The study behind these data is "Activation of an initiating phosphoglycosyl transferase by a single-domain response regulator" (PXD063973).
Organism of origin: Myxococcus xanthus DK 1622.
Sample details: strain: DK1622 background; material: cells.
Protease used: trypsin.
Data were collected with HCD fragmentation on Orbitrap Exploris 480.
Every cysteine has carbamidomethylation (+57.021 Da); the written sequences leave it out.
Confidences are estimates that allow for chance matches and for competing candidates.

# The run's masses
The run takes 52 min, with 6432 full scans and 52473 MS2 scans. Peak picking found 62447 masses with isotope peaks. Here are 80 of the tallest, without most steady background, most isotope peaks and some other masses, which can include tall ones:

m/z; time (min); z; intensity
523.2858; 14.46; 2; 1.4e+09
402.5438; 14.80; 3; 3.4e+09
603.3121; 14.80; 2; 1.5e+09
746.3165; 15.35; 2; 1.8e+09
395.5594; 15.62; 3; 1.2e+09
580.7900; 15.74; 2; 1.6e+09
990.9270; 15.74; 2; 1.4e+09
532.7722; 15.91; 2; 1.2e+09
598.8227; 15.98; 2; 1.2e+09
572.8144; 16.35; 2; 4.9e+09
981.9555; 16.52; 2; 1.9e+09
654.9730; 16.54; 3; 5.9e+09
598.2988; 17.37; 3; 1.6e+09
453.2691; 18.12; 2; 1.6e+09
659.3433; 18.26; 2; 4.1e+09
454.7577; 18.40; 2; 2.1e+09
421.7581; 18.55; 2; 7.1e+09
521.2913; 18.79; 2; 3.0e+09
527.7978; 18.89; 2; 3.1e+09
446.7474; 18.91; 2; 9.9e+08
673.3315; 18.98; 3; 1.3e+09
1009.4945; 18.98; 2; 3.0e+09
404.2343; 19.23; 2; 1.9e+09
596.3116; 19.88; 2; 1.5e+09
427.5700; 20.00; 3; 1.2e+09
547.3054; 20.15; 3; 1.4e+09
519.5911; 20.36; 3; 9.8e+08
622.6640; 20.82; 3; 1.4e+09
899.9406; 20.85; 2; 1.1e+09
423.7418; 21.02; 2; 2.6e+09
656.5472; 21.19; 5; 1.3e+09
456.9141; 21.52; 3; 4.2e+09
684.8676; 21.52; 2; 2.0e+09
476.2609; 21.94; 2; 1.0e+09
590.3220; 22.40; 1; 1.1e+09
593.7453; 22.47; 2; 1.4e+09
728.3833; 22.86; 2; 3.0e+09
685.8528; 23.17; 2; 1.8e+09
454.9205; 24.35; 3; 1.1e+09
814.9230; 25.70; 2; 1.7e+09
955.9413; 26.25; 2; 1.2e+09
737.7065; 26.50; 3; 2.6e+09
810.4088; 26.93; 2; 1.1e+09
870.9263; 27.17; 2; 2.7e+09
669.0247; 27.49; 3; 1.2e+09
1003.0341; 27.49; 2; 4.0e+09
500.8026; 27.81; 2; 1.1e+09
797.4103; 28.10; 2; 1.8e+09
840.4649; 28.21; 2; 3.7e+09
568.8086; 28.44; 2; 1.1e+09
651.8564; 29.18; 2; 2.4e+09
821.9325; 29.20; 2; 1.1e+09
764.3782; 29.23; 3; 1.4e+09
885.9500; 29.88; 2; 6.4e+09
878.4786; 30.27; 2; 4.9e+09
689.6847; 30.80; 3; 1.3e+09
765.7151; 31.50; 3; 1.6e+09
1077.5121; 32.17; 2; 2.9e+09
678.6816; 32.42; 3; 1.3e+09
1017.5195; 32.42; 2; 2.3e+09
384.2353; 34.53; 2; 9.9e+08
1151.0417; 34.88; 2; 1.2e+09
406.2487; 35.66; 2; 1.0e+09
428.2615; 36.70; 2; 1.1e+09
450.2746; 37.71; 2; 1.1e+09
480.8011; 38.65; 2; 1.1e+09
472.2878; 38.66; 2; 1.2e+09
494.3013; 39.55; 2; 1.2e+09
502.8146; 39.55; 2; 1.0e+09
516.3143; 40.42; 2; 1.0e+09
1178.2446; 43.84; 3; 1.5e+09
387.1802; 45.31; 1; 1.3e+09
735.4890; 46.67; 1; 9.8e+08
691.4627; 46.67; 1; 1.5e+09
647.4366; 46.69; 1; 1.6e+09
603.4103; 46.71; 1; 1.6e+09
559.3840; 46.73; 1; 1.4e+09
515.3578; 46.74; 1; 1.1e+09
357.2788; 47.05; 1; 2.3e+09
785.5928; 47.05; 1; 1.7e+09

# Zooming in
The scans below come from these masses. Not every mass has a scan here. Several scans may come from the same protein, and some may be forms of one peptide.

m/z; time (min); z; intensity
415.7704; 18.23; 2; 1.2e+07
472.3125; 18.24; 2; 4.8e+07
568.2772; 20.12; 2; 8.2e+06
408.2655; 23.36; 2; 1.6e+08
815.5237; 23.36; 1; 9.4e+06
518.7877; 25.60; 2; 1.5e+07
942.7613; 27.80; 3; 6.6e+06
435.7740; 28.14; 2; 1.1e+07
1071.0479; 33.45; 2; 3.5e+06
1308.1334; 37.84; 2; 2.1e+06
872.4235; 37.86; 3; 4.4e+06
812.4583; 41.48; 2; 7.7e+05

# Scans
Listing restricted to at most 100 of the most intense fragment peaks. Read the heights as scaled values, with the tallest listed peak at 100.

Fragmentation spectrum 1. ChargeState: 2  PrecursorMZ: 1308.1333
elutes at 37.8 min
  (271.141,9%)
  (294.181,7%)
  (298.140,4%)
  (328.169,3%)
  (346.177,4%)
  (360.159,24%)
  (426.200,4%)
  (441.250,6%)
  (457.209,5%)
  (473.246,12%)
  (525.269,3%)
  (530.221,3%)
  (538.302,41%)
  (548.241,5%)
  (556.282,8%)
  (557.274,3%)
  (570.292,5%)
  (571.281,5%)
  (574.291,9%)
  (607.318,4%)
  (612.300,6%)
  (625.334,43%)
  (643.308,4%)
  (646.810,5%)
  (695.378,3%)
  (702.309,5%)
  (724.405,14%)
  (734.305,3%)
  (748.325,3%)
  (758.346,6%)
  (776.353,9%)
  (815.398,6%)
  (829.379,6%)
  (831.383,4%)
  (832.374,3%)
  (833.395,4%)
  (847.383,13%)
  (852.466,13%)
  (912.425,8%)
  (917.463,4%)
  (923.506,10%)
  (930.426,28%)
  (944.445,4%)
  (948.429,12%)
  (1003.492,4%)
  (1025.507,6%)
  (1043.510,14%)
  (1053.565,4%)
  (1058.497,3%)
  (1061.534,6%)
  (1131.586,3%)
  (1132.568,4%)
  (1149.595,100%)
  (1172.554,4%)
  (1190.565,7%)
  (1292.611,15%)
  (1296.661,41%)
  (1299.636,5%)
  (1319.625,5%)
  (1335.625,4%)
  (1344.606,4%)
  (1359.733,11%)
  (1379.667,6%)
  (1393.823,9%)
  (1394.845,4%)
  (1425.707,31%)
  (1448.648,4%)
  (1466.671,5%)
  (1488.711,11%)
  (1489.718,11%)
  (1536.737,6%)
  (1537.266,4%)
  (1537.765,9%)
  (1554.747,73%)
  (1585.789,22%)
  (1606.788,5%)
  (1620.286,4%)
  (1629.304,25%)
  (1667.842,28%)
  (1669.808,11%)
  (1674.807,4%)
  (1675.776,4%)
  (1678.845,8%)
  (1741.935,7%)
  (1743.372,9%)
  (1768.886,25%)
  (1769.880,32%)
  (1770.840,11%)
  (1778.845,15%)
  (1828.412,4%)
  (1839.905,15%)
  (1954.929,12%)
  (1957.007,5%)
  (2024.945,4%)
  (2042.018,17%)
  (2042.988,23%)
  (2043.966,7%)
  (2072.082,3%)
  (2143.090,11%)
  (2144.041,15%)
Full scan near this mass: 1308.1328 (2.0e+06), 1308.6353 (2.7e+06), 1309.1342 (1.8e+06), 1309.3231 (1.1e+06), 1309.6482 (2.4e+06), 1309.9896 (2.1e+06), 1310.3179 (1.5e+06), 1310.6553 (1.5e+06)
Candidates, best first:
#1 VEMLTSDATIEEFPEAQVSPFFK	0.99
Protein: PilN (pilN, Q306N5)
Assigned peaks: 294.181 -> y_2 | 298.140 -> int(PEA) | 328.169 -> int(MLT-H2O) | 346.177 -> int(MLT) | 360.159 -> b_3 | 426.200 -> int(PEAQ) | 441.250 -> y_3 | 473.246 -> b_4 | 525.269 -> int(PEAQV) | 538.302 -> y_4 | 556.282 -> b_5-H2O | 574.291 -> b_5 | 607.318 -> y_5-H2O | 612.300 -> int(PEAQVS) | 625.334 -> y_5 | 643.308 -> b_6-H2O | 724.405 -> y_6 | 758.346 -> b_7-H2O | 776.353 -> b_7 | 829.379 -> b_8-H2O | 847.383 -> b_8 | 852.466 -> y_7 | 923.506 -> y_8 | 930.426 -> b_9-H2O | 948.429 -> b_9 | 1043.510 -> b_10-H2O | 1061.534 -> b_10 | 1131.586 -> y_10-H2O | 1132.568 -> y_10-NH3 | 1149.595 -> y_10 | 1172.554 -> b_11-H2O | 1190.565 -> b_11 | 1296.661 -> y_11 | 1299.636 -> p-NH3++ | 1319.625 -> b_12 | 1425.707 -> y_12 | 1448.648 -> b_13-H2O | 1466.671 -> b_13 | 1536.737 -> y_13-H2O | 1554.747 -> y_13 | 1667.842 -> y_14 | 1768.886 -> y_15 | 1769.880 -> y_15 M+1 | 1839.905 -> y_16 | 1954.929 -> y_17 | 2024.945 -> y_18-NH3

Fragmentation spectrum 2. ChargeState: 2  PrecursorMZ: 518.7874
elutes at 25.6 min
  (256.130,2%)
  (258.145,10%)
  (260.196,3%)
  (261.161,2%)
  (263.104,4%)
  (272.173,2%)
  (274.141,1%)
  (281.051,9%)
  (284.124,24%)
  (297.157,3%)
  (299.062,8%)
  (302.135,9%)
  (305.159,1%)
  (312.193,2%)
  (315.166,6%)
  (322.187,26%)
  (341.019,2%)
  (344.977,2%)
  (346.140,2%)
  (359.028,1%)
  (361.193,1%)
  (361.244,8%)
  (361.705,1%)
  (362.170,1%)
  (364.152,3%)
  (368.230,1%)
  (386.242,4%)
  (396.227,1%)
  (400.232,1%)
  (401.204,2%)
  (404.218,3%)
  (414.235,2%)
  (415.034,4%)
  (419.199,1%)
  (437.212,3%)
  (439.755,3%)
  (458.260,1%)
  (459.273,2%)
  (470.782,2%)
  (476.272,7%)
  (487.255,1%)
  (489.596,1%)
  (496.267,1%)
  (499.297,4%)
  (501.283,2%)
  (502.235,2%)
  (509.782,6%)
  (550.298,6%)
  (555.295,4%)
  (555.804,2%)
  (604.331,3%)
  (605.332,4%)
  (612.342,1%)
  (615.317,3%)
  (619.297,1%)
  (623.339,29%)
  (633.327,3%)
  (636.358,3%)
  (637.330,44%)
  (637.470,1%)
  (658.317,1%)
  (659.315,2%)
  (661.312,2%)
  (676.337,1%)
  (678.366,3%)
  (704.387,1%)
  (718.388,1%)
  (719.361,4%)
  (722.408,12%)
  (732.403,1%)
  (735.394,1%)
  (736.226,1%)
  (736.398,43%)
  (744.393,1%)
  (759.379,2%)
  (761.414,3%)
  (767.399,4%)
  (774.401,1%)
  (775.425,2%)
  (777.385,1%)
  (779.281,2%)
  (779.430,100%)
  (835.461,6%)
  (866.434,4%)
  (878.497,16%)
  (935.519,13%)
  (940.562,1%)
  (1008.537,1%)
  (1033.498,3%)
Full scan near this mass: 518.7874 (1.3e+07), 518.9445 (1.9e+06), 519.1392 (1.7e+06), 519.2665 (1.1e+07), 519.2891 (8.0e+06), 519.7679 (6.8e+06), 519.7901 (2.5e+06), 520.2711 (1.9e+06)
Candidates, best first:
#1 TGVGVFDTLK	0.99
Protein: Mutual gliding-motility protein MglA (mglA, Q1DB04)
Assigned peaks: 258.145 -> b_3 | 260.196 -> y_2 | 263.104 -> int(FD) | 297.157 -> b_4-H2O | 315.166 -> b_4 | 346.140 -> int(FDT-H2O) | 361.244 -> y_3 | 361.705 -> y_6++ | 362.170 -> int(VFD) | 364.152 -> int(FDT) | 386.242 -> a_5 | 396.227 -> b_5-H2O | 414.235 -> b_5 | 439.755 -> y_8++ | 458.260 -> y_4-H2O | 476.272 -> y_4 | 509.782 -> p-H2O++ | 605.332 -> y_5-H2O | 623.339 -> y_5 | 658.317 -> b_7-H2O | 722.408 -> y_6 | 761.414 -> y_7-H2O | 777.385 -> b_8 | 779.430 -> y_7 | 878.497 -> y_8 | 935.519 -> y_9

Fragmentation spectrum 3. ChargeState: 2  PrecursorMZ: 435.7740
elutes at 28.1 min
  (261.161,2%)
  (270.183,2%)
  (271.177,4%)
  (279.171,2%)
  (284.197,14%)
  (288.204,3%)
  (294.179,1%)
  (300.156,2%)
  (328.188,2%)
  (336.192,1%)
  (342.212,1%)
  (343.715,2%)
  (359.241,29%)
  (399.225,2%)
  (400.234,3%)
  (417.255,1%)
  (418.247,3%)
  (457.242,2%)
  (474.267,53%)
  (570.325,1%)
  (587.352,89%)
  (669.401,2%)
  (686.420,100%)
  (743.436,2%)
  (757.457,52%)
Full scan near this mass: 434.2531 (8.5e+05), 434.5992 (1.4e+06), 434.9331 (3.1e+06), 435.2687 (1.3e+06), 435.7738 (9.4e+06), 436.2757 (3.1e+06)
Candidates, best first:
#1 LAVLDALR	0.99
Protein: PilN (pilN, Q306N5)
Assigned peaks: 271.177 -> y_2-NH3 | 284.197 -> b_3 | 288.204 -> y_2 | 294.179 -> y_5++ | 300.156 -> int(LDA) | 328.188 -> int(VLD) | 342.212 -> y_3-NH3 | 343.715 -> y_6++ | 359.241 -> y_3 | 399.225 -> int(AVLD) | 457.242 -> y_4-NH3 | 474.267 -> y_4 | 570.325 -> y_5-NH3 | 587.352 -> y_5 | 686.420 -> y_6 | 757.457 -> y_7

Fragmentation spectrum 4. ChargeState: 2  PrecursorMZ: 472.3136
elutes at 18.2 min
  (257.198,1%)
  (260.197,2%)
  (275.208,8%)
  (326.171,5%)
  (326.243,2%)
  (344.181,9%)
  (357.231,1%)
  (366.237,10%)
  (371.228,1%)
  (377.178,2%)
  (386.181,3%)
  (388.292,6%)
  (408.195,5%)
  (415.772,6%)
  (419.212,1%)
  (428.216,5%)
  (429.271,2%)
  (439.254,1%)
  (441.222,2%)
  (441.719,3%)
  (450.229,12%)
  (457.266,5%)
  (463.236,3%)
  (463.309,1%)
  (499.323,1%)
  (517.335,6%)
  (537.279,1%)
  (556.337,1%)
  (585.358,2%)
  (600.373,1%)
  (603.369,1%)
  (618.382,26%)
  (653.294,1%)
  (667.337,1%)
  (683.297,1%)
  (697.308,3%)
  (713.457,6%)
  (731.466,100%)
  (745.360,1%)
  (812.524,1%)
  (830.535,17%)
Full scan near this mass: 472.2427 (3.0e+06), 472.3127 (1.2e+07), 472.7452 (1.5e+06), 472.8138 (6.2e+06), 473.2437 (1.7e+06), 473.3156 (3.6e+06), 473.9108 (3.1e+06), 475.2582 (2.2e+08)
Candidates, best first:
#1 LVLTELKK	0.99
Protein: Mutual gliding-motility protein MglA (mglA, Q1DB04)
Assigned peaks: 257.198 -> y_2-H2O | 275.208 -> y_2 | 326.171 -> int(LTE-H2O) | 326.243 -> b_3 | 344.181 -> int(LTE) | 357.231 -> y_6-H2O++ | 366.237 -> y_6++ | 371.228 -> int(ELK) | 388.292 -> y_3 | 415.772 -> y_7++ | 457.266 -> int(LTEL) | 463.309 -> p-H2O++ | 499.323 -> y_4-H2O | 517.335 -> y_4 | 556.337 -> b_5 | 600.373 -> y_5-H2O | 618.382 -> y_5 | 713.457 -> y_6-H2O | 731.466 -> y_6 | 812.524 -> y_7-H2O | 830.535 -> y_7

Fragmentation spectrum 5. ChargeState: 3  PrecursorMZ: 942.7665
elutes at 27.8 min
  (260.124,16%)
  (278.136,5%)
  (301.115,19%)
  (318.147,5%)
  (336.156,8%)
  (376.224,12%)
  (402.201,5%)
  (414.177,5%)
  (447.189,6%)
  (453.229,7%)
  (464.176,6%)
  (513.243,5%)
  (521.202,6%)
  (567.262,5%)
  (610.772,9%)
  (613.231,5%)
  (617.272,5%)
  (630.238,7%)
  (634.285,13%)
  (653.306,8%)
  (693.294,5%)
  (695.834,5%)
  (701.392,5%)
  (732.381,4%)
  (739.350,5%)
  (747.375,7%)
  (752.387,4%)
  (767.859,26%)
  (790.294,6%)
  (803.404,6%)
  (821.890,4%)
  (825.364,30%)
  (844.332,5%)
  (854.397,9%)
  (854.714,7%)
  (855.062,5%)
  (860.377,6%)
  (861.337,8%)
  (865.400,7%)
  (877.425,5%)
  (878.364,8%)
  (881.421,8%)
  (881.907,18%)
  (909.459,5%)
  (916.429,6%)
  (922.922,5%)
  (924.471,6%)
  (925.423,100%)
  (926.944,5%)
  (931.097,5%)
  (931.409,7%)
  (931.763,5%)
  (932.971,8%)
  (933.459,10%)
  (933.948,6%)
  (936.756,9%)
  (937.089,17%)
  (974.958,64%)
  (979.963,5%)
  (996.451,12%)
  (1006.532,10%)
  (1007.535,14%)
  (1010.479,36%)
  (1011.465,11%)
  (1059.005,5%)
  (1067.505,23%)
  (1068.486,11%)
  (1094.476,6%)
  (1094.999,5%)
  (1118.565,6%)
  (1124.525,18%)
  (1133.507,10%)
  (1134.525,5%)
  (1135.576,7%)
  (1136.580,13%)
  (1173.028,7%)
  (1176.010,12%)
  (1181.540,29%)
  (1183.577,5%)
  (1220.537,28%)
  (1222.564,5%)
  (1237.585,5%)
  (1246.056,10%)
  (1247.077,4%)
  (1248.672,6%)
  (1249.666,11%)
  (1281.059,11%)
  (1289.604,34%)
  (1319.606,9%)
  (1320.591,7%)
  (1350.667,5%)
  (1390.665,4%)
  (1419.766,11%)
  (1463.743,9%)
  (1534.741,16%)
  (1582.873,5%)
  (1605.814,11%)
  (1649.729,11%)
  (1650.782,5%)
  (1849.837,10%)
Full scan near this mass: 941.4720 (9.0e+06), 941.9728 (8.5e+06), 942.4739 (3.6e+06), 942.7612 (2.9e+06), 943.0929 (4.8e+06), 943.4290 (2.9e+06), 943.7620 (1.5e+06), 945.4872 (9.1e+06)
Candidates, best first:
#1 TFSENNNAVSIDGSAVSHDEVAEFMR	0.90
Protein: PilN (pilN, Q306N5)
Assigned peaks: 318.147 -> b_3-H2O | 336.156 -> b_3 | 414.177 -> int(NNNA) | 447.189 -> b_4-H2O | 453.229 -> y_3 | 567.262 -> y_9++ | 610.772 -> y_10++ | 653.306 -> y_5 | 693.294 -> b_6 | 695.834 -> y_12++ | 739.350 -> y_13++ | 752.387 -> y_6 | 767.859 -> y_14++ | 790.294 -> b_7-NH3 | 825.364 -> y_15++ | 861.337 -> b_8-NH3 | 878.364 -> b_8 | 881.421 -> y_7 | 881.907 -> y_16++ | 916.429 -> y_17-H2O++ | 925.423 -> y_17++ | 936.756 -> p-H2O+++ | 937.089 -> p-NH3+++ | 974.958 -> y_18++ | 996.451 -> y_8 | 1010.479 -> y_19++ | 1067.505 -> y_20++ | 1124.525 -> y_21++ | 1133.507 -> y_9 | 1173.028 -> y_22-NH3++ | 1181.540 -> y_22++ | 1220.537 -> y_10 | 1246.056 -> y_23++ | 1281.059 -> y_24-NH3++ | 1319.606 -> y_11 | 1390.665 -> y_12 | 1649.729 -> y_15 | 1849.837 -> y_17
Probably mixed in: DGQYGLIEPHAPAIAATGT, 2+, precursor 941.47. Ions: 278.136 -> y_3 | 301.115 -> b_3 | 464.176 -> b_4 | 521.202 -> b_5 | 634.285 -> b_6 | 1006.532 -> y_11 | 1135.576 -> y_12

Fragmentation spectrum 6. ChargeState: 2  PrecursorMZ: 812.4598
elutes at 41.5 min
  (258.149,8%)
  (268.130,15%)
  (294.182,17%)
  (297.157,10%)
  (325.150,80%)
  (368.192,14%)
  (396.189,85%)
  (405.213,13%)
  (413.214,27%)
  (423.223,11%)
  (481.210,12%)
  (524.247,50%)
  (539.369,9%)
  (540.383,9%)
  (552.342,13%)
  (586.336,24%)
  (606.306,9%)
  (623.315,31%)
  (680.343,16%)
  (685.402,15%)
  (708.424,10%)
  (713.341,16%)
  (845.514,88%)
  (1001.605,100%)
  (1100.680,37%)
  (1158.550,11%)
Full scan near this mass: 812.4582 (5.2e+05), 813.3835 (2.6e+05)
Candidates, best first:
#1 (-17.03)-QVGGAQVGVPILVEFK	0.99
Protein: PilN (pilN, Q306N5)
Assigned peaks: 268.130 -> b_3 | 294.182 -> y_2 | 297.157 -> a_4 | 325.150 -> b_4 | 368.192 -> a_5 | 396.189 -> b_5 | 405.213 -> y_3-H2O | 423.223 -> y_3 | 524.247 -> b_6 | 552.342 -> int(PILVE) | 623.315 -> b_7 | 680.343 -> b_8 | 845.514 -> y_7 | 1001.605 -> y_9 | 1100.680 -> y_10

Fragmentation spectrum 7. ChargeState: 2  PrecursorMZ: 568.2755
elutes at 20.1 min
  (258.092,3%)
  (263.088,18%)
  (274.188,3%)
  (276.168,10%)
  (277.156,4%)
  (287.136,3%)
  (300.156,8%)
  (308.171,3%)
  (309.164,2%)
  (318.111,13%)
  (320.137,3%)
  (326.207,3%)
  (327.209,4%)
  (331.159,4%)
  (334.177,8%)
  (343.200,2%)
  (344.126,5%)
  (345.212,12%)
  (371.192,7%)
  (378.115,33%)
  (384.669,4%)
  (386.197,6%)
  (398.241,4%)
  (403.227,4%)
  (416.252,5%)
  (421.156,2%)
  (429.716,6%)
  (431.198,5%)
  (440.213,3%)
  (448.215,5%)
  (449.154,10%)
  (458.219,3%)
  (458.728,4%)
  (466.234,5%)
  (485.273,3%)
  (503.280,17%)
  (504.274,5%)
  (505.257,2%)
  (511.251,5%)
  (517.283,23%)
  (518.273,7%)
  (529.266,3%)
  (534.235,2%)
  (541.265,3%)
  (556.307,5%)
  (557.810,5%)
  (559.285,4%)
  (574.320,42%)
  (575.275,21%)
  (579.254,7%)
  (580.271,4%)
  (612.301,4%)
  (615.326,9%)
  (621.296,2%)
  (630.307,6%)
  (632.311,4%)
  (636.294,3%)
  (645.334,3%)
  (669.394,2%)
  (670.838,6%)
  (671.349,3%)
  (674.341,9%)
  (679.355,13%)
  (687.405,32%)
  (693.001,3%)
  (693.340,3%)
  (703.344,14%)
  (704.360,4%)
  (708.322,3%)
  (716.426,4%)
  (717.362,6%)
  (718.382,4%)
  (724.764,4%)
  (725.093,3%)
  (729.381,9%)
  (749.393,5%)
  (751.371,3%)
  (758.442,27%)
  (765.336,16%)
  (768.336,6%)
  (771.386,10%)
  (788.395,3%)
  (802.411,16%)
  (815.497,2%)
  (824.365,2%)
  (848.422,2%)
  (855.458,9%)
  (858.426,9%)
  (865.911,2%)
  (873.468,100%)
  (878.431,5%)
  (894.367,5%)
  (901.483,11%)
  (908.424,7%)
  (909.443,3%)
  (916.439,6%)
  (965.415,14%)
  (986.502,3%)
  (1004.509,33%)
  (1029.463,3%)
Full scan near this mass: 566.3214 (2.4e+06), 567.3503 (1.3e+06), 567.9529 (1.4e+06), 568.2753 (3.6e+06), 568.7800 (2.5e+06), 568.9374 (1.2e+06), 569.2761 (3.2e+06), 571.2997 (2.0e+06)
Candidates, best first:
#1 MMDALASATPK	0.99
Protein: PilN (pilN, Q306N5)
Assigned peaks: 263.088 -> b_2 | 300.156 -> int(DAL) | 318.111 -> int(MDA) | 331.159 -> int(ASAT) | 343.200 -> int(ALAS) | 345.212 -> y_3 | 371.192 -> int(DALA) | 378.115 -> b_3 | 398.241 -> y_4-H2O | 416.252 -> y_4 | 421.156 -> a_4 | 431.198 -> int(MDAL) | 449.154 -> b_4 | 485.273 -> y_5-H2O | 503.280 -> y_5 | 556.307 -> y_6-H2O | 574.320 -> y_6 | 669.394 -> y_7-H2O | 687.405 -> y_7 | 758.442 -> y_8 | 855.458 -> y_9-H2O | 873.468 -> y_9 | 986.502 -> y_10-H2O | 1004.509 -> y_10

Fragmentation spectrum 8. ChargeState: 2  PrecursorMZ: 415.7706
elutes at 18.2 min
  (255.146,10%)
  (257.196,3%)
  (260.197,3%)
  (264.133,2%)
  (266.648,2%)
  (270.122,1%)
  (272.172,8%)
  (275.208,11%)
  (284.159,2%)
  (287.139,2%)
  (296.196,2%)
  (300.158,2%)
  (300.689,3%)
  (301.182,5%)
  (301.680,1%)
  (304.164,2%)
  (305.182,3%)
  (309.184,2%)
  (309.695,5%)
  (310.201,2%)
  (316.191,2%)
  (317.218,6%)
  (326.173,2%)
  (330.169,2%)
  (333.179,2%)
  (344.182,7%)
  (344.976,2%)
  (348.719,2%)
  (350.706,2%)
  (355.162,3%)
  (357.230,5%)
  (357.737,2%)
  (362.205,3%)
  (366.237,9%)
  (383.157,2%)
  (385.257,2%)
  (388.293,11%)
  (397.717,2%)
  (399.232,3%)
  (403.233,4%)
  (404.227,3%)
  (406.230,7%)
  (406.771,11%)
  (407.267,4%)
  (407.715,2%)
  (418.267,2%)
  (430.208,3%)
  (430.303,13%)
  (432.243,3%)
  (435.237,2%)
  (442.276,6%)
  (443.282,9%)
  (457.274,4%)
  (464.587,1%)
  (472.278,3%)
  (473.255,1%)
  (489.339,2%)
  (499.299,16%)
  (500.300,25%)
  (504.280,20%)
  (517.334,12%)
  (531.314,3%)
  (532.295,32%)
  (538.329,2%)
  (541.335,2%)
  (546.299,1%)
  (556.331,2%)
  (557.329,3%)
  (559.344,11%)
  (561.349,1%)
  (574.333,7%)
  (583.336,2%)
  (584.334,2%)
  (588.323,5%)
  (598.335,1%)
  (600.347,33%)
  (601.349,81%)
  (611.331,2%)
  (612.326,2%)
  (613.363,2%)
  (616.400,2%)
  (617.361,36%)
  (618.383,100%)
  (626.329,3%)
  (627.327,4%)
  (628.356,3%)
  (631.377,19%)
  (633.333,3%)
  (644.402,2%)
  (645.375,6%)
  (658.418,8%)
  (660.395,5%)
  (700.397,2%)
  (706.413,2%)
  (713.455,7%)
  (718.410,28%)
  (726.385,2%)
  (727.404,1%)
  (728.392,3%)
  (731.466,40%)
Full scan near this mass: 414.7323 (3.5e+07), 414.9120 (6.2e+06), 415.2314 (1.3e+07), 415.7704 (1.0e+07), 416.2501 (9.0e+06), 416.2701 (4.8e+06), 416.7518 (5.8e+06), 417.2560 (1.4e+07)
Against scan 4, the neutral mass is about 113.09 Da lighter. The two peak together, so the shorter may have broken off the longer in the ion source. Recurring here: that scan's y_2, y_3, y_4, y_5, y_6 and y_6++.
Candidates, best first:
#1 VLTELKK	0.95
Protein: Mutual gliding-motility protein MglA (mglA, Q1DB04)
Assigned peaks: 257.196 -> y_2-H2O | 275.208 -> y_2 | 296.196 -> b_3-H2O | 300.689 -> y_5-H2O++ | 301.182 -> y_5-NH3++ | 309.695 -> y_5++ | 326.173 -> int(LTE-H2O) | 344.182 -> int(LTE) | 357.230 -> y_6-H2O++ | 366.237 -> y_6++ | 388.293 -> y_3 | 472.278 -> int(TELK) | 517.334 -> y_4 | 538.329 -> b_5-H2O | 556.331 -> b_5 | 618.383 -> y_5 | 713.455 -> y_6-H2O | 731.466 -> y_6

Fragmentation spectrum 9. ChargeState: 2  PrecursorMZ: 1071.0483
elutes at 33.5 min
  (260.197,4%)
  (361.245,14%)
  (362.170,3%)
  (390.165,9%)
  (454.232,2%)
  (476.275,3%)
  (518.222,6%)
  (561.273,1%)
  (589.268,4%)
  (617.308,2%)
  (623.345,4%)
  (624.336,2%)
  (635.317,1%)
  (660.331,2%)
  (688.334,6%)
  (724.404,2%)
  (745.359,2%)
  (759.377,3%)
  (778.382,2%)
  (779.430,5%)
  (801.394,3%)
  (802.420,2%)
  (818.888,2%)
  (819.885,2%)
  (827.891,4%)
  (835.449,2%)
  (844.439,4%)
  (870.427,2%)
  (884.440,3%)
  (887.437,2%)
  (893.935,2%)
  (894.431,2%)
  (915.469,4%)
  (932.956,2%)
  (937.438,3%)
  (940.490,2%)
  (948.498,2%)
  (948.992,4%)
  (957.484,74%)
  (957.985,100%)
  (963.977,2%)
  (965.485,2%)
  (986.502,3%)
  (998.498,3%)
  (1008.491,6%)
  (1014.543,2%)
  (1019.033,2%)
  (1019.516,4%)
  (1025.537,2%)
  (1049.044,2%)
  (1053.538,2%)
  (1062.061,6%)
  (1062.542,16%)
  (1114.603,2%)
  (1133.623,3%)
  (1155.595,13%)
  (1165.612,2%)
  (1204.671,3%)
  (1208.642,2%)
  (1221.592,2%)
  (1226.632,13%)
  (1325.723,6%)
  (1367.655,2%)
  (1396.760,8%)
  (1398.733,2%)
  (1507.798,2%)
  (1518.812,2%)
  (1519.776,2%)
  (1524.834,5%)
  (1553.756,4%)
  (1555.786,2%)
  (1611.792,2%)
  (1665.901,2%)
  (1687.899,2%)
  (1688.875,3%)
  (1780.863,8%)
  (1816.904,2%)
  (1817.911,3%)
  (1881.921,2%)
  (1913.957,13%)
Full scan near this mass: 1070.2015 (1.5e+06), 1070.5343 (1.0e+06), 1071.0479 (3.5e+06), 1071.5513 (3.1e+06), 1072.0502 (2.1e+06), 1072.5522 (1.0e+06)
Candidates, best first: no peptide assigned

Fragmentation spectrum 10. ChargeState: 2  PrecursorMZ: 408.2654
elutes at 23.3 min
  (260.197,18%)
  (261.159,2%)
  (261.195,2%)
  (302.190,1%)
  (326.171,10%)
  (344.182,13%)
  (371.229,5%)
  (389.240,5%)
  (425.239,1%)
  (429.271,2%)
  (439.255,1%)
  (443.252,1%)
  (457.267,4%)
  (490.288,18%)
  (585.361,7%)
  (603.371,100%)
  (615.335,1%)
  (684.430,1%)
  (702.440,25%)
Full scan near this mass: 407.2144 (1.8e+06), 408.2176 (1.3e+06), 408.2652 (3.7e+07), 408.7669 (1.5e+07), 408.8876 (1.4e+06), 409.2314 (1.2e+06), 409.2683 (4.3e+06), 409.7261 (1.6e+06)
Compared with scan 4, the neutral mass is about 128.10 Da lighter. Moved by the same mass, divided by the ion's charge: that scan's y_3 to 260.197 (y_2 here), y_4 to 389.240 (y_3 here), y_5 to 490.288 (y_4 here), y_6 to 603.371 (y_5 here), y_6++ to 302.190 (y_5++ here).
Candidates, best first:
#1 LVLTELK	0.99
Protein: Mutual gliding-motility protein MglA (mglA, Q1DB04)
Assigned peaks: 260.197 -> y_2 | 302.190 -> y_5++ | 326.171 -> int(LTE-H2O) | 344.182 -> int(LTE) | 371.229 -> y_3-H2O | 389.240 -> y_3 | 443.252 -> int(VLTE) | 457.267 -> int(LTEL) | 490.288 -> y_4 | 585.361 -> y_5-H2O | 603.371 -> y_5 | 684.430 -> y_6-H2O | 702.440 -> y_6

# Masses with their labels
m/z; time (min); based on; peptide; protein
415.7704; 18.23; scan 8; VLTELKK; mglA
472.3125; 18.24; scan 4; LVLTELKK; mglA
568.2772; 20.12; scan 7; MMDALASATPK; pilN
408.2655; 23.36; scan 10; LVLTELK; mglA
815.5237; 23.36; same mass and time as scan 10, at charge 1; LVLTELK; mglA
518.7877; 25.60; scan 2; TGVGVFDTLK; mglA
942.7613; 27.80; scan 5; TFSENNNAVSIDGSAVSHDEVAEFMR; pilN
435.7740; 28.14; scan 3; LAVLDALR; pilN
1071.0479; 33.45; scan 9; no label; -
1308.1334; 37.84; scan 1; VEMLTSDATIEEFPEAQVSPFFK; pilN
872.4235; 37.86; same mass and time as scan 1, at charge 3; VEMLTSDATIEEFPEAQVSPFFK; pilN
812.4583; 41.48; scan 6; (-17.03)-QVGGAQVGVPILVEFK; pilN

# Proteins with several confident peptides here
- Scans 1, 3, 5, 6 and 7: 5 peptides of PilN (pilN, Q306N5). These scans cover residues 86-93, 102-112, 118-143, 170-192 and 201-216 of its 225 residues.
- Scans 2, 4, 8 and 10: 4 peptides of Mutual gliding-motility protein MglA (mglA, Q1DB04). These scans cover residues 172-181 and 186-193 of its 195 residues.